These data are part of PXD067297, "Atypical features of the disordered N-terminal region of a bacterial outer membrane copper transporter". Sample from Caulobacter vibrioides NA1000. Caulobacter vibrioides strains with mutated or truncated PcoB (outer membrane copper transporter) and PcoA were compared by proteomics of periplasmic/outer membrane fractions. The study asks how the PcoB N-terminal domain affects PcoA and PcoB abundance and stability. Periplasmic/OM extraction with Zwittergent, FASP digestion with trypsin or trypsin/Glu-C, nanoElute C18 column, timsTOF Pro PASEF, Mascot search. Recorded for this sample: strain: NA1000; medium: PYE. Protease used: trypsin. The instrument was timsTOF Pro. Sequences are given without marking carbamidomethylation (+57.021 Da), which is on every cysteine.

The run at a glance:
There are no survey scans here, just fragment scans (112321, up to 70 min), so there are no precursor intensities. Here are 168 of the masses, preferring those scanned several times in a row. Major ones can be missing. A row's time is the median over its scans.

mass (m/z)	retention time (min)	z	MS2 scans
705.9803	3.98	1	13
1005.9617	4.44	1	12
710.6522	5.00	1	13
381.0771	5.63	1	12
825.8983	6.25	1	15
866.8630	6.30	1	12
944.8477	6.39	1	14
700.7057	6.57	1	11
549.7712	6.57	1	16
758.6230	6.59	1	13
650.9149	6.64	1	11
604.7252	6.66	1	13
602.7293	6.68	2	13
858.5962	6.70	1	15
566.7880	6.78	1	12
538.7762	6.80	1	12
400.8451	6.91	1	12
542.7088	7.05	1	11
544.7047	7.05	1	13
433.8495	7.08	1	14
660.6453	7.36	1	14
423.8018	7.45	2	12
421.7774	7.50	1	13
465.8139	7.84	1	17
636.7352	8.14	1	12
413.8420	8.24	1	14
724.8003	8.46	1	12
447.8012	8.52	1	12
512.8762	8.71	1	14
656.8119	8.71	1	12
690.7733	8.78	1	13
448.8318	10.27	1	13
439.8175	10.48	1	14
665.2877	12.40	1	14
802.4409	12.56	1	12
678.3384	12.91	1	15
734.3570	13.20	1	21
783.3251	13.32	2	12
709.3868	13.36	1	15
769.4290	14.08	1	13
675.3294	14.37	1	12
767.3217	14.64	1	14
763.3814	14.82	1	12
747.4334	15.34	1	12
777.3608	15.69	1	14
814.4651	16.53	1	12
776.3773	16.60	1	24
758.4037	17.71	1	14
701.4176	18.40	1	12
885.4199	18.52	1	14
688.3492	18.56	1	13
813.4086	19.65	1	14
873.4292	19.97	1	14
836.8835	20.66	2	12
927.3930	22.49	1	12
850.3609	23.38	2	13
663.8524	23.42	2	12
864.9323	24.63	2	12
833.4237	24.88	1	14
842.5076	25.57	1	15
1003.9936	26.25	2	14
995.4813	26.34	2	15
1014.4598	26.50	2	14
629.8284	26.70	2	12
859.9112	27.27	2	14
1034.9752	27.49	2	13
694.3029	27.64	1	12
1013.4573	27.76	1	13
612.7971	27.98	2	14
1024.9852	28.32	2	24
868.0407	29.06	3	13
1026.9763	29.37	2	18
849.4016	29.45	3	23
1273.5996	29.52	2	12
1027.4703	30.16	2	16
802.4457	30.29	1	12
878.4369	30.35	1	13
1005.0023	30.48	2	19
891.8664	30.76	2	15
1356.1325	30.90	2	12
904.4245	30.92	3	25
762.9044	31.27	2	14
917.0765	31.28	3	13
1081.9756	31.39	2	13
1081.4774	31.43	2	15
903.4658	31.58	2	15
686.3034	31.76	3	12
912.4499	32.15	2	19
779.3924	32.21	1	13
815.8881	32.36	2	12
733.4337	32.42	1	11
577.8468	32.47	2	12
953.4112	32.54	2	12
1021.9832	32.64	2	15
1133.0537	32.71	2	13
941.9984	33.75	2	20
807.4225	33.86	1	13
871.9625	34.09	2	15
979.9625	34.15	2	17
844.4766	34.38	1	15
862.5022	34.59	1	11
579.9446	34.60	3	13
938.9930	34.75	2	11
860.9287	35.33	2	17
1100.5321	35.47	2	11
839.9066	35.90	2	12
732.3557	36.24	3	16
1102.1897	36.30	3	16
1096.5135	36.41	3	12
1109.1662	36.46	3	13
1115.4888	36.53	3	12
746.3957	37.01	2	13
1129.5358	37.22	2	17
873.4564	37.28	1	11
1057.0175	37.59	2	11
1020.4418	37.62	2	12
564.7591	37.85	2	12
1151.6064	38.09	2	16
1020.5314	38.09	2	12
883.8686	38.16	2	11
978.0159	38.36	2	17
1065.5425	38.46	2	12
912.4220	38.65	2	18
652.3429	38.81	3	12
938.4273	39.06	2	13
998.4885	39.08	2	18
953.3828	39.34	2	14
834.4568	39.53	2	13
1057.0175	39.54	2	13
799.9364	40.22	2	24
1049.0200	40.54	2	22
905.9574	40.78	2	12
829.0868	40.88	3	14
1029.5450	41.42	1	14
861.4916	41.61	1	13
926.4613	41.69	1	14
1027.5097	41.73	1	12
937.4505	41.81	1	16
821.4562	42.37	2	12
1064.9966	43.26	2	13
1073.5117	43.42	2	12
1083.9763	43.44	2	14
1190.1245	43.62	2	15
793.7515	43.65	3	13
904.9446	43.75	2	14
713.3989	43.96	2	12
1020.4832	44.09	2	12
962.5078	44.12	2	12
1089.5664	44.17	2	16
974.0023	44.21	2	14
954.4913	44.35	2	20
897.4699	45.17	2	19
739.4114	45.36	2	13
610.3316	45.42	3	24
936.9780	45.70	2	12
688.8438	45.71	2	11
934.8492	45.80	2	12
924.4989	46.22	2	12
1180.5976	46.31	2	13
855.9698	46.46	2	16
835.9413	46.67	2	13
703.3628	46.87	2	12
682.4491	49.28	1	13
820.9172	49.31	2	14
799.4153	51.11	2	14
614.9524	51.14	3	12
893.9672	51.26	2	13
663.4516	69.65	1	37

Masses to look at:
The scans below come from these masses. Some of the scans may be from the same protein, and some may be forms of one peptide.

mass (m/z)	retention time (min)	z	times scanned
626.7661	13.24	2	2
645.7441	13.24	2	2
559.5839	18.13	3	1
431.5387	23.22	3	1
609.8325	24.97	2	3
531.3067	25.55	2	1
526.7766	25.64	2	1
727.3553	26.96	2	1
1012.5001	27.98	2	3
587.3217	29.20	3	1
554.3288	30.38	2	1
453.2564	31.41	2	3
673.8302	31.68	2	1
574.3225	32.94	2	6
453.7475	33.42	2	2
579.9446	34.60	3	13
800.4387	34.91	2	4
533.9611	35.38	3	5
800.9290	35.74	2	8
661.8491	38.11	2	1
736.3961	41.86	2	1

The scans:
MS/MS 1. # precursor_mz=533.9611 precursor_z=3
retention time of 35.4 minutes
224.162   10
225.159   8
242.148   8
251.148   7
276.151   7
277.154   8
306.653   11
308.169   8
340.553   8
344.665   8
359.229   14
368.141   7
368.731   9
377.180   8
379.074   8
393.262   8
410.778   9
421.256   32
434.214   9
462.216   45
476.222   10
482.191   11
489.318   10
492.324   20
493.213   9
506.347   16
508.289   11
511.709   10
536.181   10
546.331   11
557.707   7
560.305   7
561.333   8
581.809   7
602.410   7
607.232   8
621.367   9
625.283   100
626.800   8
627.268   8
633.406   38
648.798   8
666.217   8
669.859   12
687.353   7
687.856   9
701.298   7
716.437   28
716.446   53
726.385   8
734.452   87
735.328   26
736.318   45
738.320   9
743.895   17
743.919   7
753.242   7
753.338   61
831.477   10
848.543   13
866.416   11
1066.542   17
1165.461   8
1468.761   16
Fragment annotation: 242.148 (int. LQ), 251.148 (int. HL), 276.151 (y2), 308.169 (int. LGH), 377.180 (y6++), 393.262 (a4), 421.256 (b4), 462.216 (y4), 581.809 (y10-NH3++), 625.283 (y5), 633.406 (b6), 687.353 (y12++), 687.856 (y12++ 13C), 716.446 (b7-H2O), 734.452 (b7), 735.328 (y6-H2O), 736.318 (y6-NH3), 743.895 (y13++), 753.338 (y6), 866.416 (y7), 1066.542 (y9), 1468.761 (y13-H2O)
Best hit: LLGHLVTLQYGEEK
Certainty: very strong, 99%
Other candidates: -

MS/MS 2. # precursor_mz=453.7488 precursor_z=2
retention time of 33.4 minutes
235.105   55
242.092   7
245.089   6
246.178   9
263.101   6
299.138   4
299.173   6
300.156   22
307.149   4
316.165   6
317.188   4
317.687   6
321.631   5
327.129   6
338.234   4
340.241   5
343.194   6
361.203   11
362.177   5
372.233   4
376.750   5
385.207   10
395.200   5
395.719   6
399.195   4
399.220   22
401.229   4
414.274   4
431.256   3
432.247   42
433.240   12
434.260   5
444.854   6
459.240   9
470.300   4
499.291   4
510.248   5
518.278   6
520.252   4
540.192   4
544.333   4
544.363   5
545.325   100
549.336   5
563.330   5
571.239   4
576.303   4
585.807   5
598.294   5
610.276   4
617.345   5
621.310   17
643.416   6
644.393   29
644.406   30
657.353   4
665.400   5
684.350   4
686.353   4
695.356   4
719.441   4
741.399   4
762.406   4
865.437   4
Fragment annotation: 235.105 (a2), 245.089 (b2-H2O), 246.178 (y2), 263.101 (b2), 343.194 (y3-H2O), 361.203 (y3), 362.177 (b3), 399.220 (int. VIAN(deam)), 432.247 (y4), 545.325 (y5), 644.393 (y6)
Best hit: DFVIAN(deam)VK
Certainty: strong, 95%
Other candidates: -

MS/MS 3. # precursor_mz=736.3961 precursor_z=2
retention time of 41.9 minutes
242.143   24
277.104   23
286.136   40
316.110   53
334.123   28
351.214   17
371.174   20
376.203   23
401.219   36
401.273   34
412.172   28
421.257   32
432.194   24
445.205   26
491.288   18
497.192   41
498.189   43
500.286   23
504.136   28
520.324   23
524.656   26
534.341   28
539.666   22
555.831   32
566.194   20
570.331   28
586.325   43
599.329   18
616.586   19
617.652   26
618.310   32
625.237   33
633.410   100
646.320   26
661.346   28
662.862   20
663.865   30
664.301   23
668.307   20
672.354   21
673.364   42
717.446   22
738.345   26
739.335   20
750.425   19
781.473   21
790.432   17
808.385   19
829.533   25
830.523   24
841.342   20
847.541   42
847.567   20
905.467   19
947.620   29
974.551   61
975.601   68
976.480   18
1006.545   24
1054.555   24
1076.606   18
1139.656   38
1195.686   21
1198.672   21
Relative to scan 1, the neutral mass is about 128.08 Da lighter. The peaks in common include scan 1's b4 and b6. Shifted by that mass: that scan's y4 to 334.123 (y3 here), y5 to 497.192 (y4 here).
Fragment annotation: 277.104 (y2), 334.123 (y3), 421.257 (b4), 497.192 (y4), 534.341 (b5), 633.410 (b6), 662.862 (b12++), 829.533 (b8-H2O), 847.541 (b8), 975.601 (b9), 1195.686 (b11)
Best hit: LLGHLVTLQYGEE
Certainty: very strong, 99%
Other candidates: -

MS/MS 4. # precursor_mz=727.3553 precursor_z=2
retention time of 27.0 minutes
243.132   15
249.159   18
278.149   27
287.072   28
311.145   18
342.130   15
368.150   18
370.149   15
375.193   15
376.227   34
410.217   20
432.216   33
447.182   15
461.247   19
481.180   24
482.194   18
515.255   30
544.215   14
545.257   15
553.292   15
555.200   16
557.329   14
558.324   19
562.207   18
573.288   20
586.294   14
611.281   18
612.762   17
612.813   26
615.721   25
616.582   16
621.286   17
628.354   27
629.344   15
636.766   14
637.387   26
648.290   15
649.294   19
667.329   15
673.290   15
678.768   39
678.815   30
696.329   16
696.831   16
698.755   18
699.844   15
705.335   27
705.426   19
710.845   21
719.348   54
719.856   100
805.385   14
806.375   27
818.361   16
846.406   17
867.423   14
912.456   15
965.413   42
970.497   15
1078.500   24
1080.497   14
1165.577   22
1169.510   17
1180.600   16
Fragment annotation: 376.227 (b3), 432.216 (y4), 612.762 (y11-NH3++), 621.286 (y11++), 805.385 (y8), 965.413 (y9), 1078.500 (y10)
Best hit: VLYLCTGSQGEAR
Certainty: strong, 90%
Other candidates: -

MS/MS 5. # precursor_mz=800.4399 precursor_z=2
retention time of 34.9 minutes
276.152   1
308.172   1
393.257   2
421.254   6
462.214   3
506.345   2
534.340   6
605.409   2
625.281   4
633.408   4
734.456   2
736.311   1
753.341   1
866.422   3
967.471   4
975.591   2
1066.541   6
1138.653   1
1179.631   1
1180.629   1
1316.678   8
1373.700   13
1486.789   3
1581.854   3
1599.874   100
The same neutral mass as scan 1, at another charge and at about the same time. Recurring here: that scan's b6, b7, y2, y4, y5, y6, y7 and y9.
Fragment annotation: 276.152 (y2), 308.172 (int. LGH), 393.257 (a4), 421.254 (b4), 462.214 (y4), 506.345 (a5), 534.340 (b5), 605.409 (a6), 625.281 (y5), 633.408 (b6), 734.456 (b7), 736.311 (y6-NH3), 753.341 (y6), 866.422 (y7), 967.471 (y8), 975.591 (b9), 1066.541 (y9), 1138.653 (b10), 1179.631 (y10), 1180.629 (y10 13C), 1316.678 (y11), 1373.700 (y12), 1486.789 (y13), 1599.874 (precursor)
Best hit: LLGHLVTLQYGEEK
Certainty: very strong, 99%
Other candidates: -

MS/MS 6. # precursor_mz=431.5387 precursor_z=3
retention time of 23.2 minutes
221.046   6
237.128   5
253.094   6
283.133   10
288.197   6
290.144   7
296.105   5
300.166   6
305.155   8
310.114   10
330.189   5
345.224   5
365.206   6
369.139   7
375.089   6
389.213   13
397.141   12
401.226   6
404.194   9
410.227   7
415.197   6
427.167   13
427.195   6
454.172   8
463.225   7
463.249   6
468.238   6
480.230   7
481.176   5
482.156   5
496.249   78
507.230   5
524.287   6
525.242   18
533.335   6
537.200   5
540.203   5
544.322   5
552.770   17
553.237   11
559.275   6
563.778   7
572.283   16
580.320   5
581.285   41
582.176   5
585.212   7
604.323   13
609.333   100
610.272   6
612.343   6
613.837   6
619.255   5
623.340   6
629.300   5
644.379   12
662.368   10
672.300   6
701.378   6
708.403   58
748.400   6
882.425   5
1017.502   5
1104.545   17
Fragment annotation: 253.094 (int. DH), 310.114 (int. GDH), 496.249 (y4), 507.230 (b10-H2O++), 552.770 (y10++), 572.283 (y11-H2O++), 581.285 (y11++), 585.212 (b6), 609.333 (y5), 708.403 (y6), 1017.502 (y9), 1104.545 (y10)
Best hit: MGSGDHVIFSSR
Certainty: very strong, 99%
Other candidates: -

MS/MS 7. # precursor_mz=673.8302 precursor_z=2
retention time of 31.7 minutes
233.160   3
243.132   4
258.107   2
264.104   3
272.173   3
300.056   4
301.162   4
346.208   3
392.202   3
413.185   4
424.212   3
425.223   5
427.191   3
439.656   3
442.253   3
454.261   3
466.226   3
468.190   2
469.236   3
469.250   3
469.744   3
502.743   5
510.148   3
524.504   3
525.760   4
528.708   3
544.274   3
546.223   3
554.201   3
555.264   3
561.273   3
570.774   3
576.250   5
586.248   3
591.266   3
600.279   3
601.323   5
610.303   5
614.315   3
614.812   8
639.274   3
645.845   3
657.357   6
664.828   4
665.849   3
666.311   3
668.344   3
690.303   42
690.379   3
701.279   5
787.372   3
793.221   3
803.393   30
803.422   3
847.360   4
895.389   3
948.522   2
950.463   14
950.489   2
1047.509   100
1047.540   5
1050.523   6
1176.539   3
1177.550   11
Fragment annotation: 243.132 (int. LE), 346.208 (y3), 544.274 (b5), 657.357 (b6), 664.828 (precursor-H2O++), 690.303 (y6), 803.393 (y7), 950.463 (y8), 1047.509 (y9), 1176.539 (y10)
Best hit: GLEPFINDDQAK
Certainty: very strong, 99%
Other candidates: -

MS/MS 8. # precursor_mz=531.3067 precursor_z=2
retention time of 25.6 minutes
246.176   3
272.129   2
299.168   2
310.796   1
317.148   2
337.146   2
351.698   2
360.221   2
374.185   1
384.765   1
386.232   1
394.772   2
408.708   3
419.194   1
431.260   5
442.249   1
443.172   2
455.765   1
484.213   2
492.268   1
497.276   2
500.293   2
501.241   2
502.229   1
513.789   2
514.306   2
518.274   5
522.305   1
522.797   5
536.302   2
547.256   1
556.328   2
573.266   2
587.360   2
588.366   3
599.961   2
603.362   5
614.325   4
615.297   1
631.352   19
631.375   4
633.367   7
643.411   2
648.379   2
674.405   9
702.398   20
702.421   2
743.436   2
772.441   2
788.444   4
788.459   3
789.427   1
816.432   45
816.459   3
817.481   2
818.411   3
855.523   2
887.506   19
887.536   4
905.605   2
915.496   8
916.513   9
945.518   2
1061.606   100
Fragment annotation: 246.176 (y2), 272.129 (b2), 299.168 (int. IAN), 351.698 (b6++), 360.221 (y3), 419.194 (b3), 431.260 (y4), 501.241 (b4-NH3), 518.274 (b4), 522.305 (precursor-H2O++), 522.797 (precursor-NH3++), 603.362 (a5), 614.325 (b5-NH3), 631.352 (b5), 643.411 (y6), 702.398 (b6), 816.432 (b7), 887.506 (y8-H2O), 915.496 (b8), 1061.606 (precursor)
Best hit: RDFVIANVK
Certainty: very strong, 99%
Other candidates: -

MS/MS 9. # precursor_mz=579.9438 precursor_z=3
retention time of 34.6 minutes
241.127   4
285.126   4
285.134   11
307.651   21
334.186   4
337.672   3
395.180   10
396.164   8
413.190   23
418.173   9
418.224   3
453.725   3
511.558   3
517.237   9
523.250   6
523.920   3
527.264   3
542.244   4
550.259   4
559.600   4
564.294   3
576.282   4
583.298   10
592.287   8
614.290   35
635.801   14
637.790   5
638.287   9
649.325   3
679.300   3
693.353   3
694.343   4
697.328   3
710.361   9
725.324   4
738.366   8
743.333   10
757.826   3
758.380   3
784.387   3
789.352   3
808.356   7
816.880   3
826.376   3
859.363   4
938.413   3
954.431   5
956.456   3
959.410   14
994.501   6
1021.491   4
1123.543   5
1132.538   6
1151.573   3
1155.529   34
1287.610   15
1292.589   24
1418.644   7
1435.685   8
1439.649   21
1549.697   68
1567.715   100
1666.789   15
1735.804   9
Fragment annotation: 285.134 (int. FH), 307.651 (y5++), 334.186 (int. HPV), 413.190 (int. QFH), 418.173 (y3), 517.237 (y4), 542.244 (int. PVTDE), 583.298 (b5), 614.290 (y5), 637.790 (y11-H2O++), 725.324 (y6-H2O), 743.333 (y6), 959.410 (y8), 1155.529 (y10), 1292.589 (y11), 1439.649 (y12), 1549.697 (y13-H2O), 1567.715 (y13), 1666.789 (y14)
Best hit: AVQFHPVTDEPVHFD
Certainty: very strong, 99%
Other candidates: -

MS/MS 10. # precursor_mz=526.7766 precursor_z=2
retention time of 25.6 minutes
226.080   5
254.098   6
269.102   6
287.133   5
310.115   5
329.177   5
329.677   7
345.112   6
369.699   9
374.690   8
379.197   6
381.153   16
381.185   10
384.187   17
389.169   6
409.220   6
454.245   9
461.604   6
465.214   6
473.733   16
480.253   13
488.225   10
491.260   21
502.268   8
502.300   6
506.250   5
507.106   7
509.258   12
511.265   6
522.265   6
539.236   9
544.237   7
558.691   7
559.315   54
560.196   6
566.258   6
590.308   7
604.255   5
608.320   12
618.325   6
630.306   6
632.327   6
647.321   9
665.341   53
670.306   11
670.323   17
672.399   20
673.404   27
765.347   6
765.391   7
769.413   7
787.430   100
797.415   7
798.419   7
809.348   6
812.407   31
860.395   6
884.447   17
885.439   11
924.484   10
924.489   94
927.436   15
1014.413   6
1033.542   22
Fragment annotation: 310.115 (int. GHD), 381.153 (b4), 491.260 (y9++), 502.300 (y4), 559.315 (y5), 672.399 (y6), 765.347 (b8), 769.413 (y7-H2O), 787.430 (y7), 924.489 (y8)
Best hit: AGHDIGDVIR
Certainty: very strong, 99%
Other candidates: -

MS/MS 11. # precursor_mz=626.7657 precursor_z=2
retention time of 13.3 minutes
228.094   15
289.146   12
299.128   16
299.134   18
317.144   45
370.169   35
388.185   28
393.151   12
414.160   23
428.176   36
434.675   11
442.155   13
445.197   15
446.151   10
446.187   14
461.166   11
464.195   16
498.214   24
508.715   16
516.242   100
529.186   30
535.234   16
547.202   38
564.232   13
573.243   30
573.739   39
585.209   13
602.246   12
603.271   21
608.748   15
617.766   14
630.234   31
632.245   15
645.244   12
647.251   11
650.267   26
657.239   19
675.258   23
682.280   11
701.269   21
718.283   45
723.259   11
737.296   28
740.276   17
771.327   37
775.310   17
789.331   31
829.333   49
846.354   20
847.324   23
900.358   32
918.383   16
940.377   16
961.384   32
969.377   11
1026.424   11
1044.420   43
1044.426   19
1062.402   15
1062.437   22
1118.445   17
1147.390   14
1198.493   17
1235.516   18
Fragment annotation: 228.094 (b3-H2O), 299.134 (b4-H2O), 317.144 (b4), 370.169 (b5-H2O), 388.185 (b5), 446.187 (y5-H2O), 464.195 (y5), 516.242 (b6), 535.234 (y6), 603.271 (b7), 617.766 (precursor-H2O++), 632.245 (y7-H2O), 650.267 (y7), 701.269 (b8-NH3), 737.296 (y8), 771.327 (b9-H2O), 789.331 (b9), 829.333 (b10-NH3), 846.354 (b10), 918.383 (y10-H2O), 961.384 (b11), 1044.420 (b12-H2O), 1062.437 (b12)
Best hit: ASSAAQSDAGDTTA
Certainty: very strong, 99%
Other candidates: -

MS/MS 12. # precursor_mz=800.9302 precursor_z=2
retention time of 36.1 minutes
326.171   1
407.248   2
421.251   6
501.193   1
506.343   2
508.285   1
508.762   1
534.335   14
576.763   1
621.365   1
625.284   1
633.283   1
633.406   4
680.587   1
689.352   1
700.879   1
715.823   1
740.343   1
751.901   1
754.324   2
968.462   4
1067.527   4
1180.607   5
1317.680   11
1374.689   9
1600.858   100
Compared with scan 5, this peptide measures about 0.98 Da heavier. Shared peaks include scan 5's b4, b5, b6 and y5. Moved by the same mass: scan 5's y6 to 754.324, y8 to 968.462, y9 to 1067.527, y10 to 1180.607, y11 to 1317.680.
Fragment annotation: 421.251 (b4), 506.343 (a5), 534.335 (b5), 625.284 (y5), 633.406 (b6), 754.324 (y6), 968.462 (y8), 1067.527 (y9), 1180.607 (y10), 1317.680 (y11), 1374.689 (y12), 1600.858 (precursor)
Best hit: LLGHLVTLQ(deam)YGEEK
Certainty: very strong, 99%
Other candidates: -

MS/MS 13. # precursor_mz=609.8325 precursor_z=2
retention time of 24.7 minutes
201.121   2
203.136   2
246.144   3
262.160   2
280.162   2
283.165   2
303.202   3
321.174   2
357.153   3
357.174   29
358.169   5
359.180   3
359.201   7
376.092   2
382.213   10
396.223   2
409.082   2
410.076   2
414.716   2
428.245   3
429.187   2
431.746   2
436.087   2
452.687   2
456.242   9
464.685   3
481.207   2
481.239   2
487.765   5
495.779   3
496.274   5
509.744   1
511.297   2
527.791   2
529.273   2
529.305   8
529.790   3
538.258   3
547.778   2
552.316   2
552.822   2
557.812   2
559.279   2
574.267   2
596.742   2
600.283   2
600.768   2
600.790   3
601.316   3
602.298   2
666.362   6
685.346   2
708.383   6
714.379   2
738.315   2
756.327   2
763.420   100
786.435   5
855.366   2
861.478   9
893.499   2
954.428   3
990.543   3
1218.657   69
Fragment annotation: 201.121 (a2), 357.174 (b3), 359.201 (y3), 382.213 (y7++), 428.245 (a4), 431.746 (y8++), 456.242 (b4), 495.779 (y9++), 511.297 (y5-H2O), 529.305 (y5), 552.316 (y10++), 552.822 (y10++ 13C), 601.316 (precursor-NH3++), 666.362 (y6), 763.420 (y7), 990.543 (y9), 1218.657 (precursor)
Best hit: DLQVPHAVSPR
Certainty: very strong, 99%
Other candidates: -

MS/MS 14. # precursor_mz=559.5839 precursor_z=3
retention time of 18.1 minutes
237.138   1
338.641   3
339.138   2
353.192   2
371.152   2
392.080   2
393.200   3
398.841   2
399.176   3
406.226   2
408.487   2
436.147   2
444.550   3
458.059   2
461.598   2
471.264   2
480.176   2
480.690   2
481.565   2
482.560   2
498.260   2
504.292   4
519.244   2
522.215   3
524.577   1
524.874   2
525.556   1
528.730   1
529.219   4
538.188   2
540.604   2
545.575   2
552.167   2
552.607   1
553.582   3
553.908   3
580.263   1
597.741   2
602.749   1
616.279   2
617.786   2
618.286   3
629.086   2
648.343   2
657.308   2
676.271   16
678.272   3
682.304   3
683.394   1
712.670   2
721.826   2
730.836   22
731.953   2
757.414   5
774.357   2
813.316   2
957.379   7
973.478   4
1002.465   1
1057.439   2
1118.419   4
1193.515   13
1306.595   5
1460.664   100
Fragment annotation: 338.641 (y5++), 371.152 (b4), 504.292 (int. PGIHV), 528.730 (y9++), 529.219 (int. PCRD), 553.582 (precursor-H2O+++), 553.908 (precursor-NH3+++), 676.271 (y5), 682.304 (y12++), 721.826 (y13-H2O++), 730.836 (y13++), 813.316 (y6), 957.379 (y8), 1193.515 (y10), 1306.595 (y11), 1460.664 (y13)
Best hit: DTPGIHVSGHPCRDE
Certainty: very strong, 99%
Other candidates: -

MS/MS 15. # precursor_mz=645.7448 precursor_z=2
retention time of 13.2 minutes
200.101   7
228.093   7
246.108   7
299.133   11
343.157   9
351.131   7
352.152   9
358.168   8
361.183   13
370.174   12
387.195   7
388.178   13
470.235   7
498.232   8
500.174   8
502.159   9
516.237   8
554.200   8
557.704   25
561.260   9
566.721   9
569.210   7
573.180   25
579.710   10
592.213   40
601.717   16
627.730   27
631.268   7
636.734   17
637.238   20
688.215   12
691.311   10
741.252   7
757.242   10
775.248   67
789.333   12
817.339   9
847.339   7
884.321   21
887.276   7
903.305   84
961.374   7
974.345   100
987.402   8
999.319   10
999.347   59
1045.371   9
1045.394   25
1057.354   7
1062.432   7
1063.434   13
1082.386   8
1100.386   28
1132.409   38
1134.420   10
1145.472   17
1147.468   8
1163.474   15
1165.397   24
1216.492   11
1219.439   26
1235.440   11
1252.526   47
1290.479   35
Against scan 11, the neutral mass is about 37.96 Da heavier. The peaks in common include that scan's b5, b6 and b9. Shifted by that mass: scan 11's b11 to 999.347, b12 to 1100.386, y5 to 502.159, y7 to 688.215, y8 to 775.248.
Fragment annotation: 200.101 (int. AQ), 246.108 (b3), 299.133 (b4-H2O), 358.168 (int. SAAQ), 370.174 (b5-H2O), 388.178 (b5), 498.232 (b6-H2O), 502.159 (y5), 516.237 (b6), 636.734 (precursor-H2O++), 637.238 (precursor-NH3++), 688.215 (y7), 757.242 (y8-H2O), 775.248 (y8), 789.333 (b9), 903.305 (y9), 974.345 (y10), 999.347 (b11), 1045.394 (y11), 1082.386 (b12-H2O), 1100.386 (b12), 1132.409 (y12), 1219.439 (y13), 1290.479 (precursor)
Best hit: ASSAAQSDAGDTTA and a potassium ion in place of a proton (+37.956 Da), position not fixed by the fragments
Certainty: strong, 90%
Other candidates: -

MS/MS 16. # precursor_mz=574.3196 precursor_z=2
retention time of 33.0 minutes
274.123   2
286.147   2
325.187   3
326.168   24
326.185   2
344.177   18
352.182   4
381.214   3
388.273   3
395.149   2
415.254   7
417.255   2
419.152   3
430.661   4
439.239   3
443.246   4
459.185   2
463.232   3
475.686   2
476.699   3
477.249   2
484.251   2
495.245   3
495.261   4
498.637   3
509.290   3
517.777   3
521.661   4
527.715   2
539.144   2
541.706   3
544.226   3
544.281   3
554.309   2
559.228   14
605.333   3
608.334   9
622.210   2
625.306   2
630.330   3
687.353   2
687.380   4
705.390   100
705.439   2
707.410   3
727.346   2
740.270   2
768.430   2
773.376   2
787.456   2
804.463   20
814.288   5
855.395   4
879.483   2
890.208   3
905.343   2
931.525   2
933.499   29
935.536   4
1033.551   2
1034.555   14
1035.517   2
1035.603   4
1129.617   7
Fragment annotation: 325.187 (int. PLGG), 326.168 (b3-H2O), 344.177 (b3), 381.214 (y3), 415.254 (a4), 443.246 (b4), 477.249 (y5-H2O), 495.261 (y5), 517.777 (y10++), 608.334 (y6), 687.380 (y7-H2O), 705.390 (y7), 804.463 (y8), 933.499 (y9), 1034.555 (y10)
Best hit: ITEVPLGGSFK
Certainty: very strong, 99%
Other candidates: -

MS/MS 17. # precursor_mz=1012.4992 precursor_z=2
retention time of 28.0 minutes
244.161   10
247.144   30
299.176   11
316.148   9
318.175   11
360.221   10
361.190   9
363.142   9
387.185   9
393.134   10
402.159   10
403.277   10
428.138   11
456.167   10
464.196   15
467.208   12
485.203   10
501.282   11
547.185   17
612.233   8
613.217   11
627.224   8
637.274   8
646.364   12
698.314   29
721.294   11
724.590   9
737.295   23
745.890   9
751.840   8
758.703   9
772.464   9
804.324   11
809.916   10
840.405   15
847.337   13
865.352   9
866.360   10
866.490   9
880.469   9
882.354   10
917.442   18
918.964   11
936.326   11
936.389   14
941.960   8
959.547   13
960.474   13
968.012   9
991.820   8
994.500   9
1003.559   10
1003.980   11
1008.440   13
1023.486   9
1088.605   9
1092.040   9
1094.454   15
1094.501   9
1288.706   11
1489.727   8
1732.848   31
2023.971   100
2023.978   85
Relative to scan 11, this peptide measures about 771.47 Da heavier. Shared peaks include scan 11's y5 and y8. Moved by the same mass: scan 11's b4 to 1088.605 (b11 here), b11 to 1732.848 (b18 here).
Fragment annotation: 247.144 (b2), 360.221 (b3), 402.159 (int. AQSD), 464.196 (y5), 737.295 (y8), 772.464 (b7), 847.337 (y9-H2O), 865.352 (y9), 866.360 (y9 13C), 917.442 (b19++), 936.389 (y10), 1003.980 (precursor-NH3++), 1088.605 (b11), 1094.454 (y12), 1732.848 (b18), 2023.978 (precursor)
Best hit: FVIANVKASSAAQSDAGDTTA
Certainty: very strong, 99%
Other candidates: -

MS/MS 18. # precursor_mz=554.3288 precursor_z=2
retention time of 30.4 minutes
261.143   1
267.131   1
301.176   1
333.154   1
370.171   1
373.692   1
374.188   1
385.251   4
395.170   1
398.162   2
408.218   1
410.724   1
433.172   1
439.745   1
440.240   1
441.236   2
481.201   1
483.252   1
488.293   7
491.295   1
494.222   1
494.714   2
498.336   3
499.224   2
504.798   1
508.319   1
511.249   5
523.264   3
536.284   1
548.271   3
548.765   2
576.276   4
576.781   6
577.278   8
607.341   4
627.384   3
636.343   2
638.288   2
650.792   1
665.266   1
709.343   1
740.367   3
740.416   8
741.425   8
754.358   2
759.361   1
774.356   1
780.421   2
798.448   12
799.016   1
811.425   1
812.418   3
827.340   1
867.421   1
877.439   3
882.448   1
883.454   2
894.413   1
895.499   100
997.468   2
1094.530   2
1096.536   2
Fragment annotation: 385.251 (y3), 439.745 (y8-NH3++), 498.336 (y4), 504.798 (y9++), 511.249 (int. PGNEI), 627.384 (y5), 741.425 (y6), 780.421 (y7-H2O), 798.448 (y7), 895.499 (y8)
Best hit: VIPGNEIPIR
Certainty: very strong, 99%
Other candidates: -

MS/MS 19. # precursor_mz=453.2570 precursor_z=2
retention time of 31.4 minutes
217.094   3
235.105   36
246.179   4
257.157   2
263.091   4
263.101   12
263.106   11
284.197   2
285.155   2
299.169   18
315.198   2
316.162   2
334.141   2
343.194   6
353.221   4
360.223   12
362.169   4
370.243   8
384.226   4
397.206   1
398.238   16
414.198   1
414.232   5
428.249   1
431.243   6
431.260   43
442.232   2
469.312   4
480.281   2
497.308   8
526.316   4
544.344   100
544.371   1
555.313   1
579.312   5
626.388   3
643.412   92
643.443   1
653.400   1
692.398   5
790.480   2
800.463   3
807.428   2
Compared with scan 2, the neutral mass is about 0.98 Da lighter. Shared peaks include scan 2's b2, b3 and y2. Shifted by that mass: scan 2's y3 to 360.223, y4 to 431.260, y5 to 544.344, y6 to 643.412.
Fragment annotation: 235.105 (a2), 246.179 (y2), 263.101 (b2), 284.197 (int. VIA), 285.155 (int. ANV), 299.169 (int. IAN), 343.194 (y3-NH3), 360.223 (y3), 362.169 (b3), 398.238 (int. VIAN), 414.232 (y4-NH3), 431.260 (y4), 544.344 (y5), 626.388 (y6-NH3), 643.412 (y6), 790.480 (y7)
Best hit: DFVIANVK
Certainty: very strong, 99%
Other candidates: -

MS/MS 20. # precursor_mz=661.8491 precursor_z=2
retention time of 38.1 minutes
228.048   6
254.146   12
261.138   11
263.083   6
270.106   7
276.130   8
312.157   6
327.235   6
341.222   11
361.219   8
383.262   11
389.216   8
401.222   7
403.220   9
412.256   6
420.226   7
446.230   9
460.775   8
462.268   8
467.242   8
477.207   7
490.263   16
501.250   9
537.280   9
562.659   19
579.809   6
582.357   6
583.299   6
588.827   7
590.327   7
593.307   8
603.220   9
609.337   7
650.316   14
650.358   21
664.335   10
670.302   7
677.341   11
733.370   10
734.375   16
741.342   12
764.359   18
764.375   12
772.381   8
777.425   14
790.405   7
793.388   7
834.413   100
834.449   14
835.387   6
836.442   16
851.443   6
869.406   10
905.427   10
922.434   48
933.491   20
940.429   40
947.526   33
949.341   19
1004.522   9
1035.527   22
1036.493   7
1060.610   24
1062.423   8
Fragment annotation: 263.083 (y2), 383.262 (b4), 412.256 (int. VIAQ), 579.809 (b11-NH3++), 582.357 (b6), 741.342 (y6), 834.449 (b8), 869.406 (y7), 922.434 (y8-H2O), 940.429 (y8), 947.526 (b9), 1035.527 (y9-H2O), 1036.493 (y9-NH3), 1060.610 (b10)
Best hit: GIVIAQHDLLDE
Certainty: very strong, 99%
Other candidates: -

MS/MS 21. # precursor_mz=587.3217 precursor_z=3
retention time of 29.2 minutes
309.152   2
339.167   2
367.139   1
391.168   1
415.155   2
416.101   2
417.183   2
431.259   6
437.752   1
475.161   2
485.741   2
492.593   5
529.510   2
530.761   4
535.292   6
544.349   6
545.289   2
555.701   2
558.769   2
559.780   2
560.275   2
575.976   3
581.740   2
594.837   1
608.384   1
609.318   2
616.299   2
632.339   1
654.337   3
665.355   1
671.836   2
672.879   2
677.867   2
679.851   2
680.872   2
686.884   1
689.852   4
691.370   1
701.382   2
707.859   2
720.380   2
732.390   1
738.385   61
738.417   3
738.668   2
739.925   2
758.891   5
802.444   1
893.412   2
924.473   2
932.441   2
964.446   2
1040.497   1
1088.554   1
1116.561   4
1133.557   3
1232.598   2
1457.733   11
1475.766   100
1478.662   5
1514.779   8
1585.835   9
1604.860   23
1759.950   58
Fragment annotation: 431.259 (y4), 485.741 (b9++), 492.593 (y13+++), 535.292 (y14+++), 544.349 (y5), 654.337 (y11++), 665.355 (b12++), 689.852 (y12++), 738.385 (y13++), 802.444 (y14++), 1457.733 (y13-H2O), 1475.766 (y13), 1514.779 (b14), 1585.835 (y14-H2O), 1759.950 (precursor)
Best hit: GVKPAMDRDFVIANVK
Certainty: very strong, 99%
Other candidates: -

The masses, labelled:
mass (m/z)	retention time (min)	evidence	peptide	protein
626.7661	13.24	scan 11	ASSAAQSDAGDTTA	rplY
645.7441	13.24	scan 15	ASSAAQSDAGDTTA plus a potassium ion in place of a proton (+37.956 Da), site not determined	rplY
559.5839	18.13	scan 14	DTPGIHVSGHPCRDE	Metal-dependent hydrolase (A0A0H3C8R5)
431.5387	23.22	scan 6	MGSGDHVIFSSR	Metal-dependent hydrolase (A0A0H3C8R5)
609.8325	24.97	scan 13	DLQVPHAVSPR	Metal-dependent hydrolase (A0A0H3C8R5)
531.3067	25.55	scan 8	RDFVIANVK	rplY
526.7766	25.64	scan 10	AGHDIGDVIR	rplY
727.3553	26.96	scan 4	VLYLCTGSQGEAR	Metal-dependent hydrolase (A0A0H3C8R5)
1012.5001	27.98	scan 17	FVIANVKASSAAQSDAGDTTA	rplY
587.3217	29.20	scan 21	GVKPAMDRDFVIANVK	rplY
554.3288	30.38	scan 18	VIPGNEIPIR	Metal-dependent hydrolase (A0A0H3C8R5)
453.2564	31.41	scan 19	DFVIANVK	rplY
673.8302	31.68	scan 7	GLEPFINDDQAK	Metal-dependent hydrolase (A0A0H3C8R5)
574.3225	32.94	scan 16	ITEVPLGGSFK	Metal-dependent hydrolase (A0A0H3C8R5)
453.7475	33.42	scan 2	DFVIAN(deam)VK	rplY
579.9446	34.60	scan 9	AVQFHPVTDEPVHFD	rplY
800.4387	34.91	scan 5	LLGHLVTLQYGEEK	rplY
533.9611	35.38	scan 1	LLGHLVTLQYGEEK	rplY
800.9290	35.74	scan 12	LLGHLVTLQ(deam)YGEEK	rplY
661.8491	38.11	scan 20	GIVIAQHDLLDE	Hot dog superfamily protein (A0A0H3C5E6)
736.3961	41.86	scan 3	LLGHLVTLQYGEE	rplY

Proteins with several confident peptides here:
- Scans 1, 2, 3, 5, 8, 9, 10, 11, 12, 15, 17, 19 and 21: 9 peptides of Large ribosomal subunit protein bL25 (rplY, B8GZU9). These scans cover residues 58-71, 78-92, 150-159 and 168-197 of its 197 residues.
- Scans 4, 6, 7, 13, 14, 16 and 18: 7 peptides of Metal-dependent hydrolase (CCNA_02012, A0A0H3C8R5). These scans cover residues 123-133, 279-290, 297-309, 325-346, 364-378 and 410-420 of its 559 residues.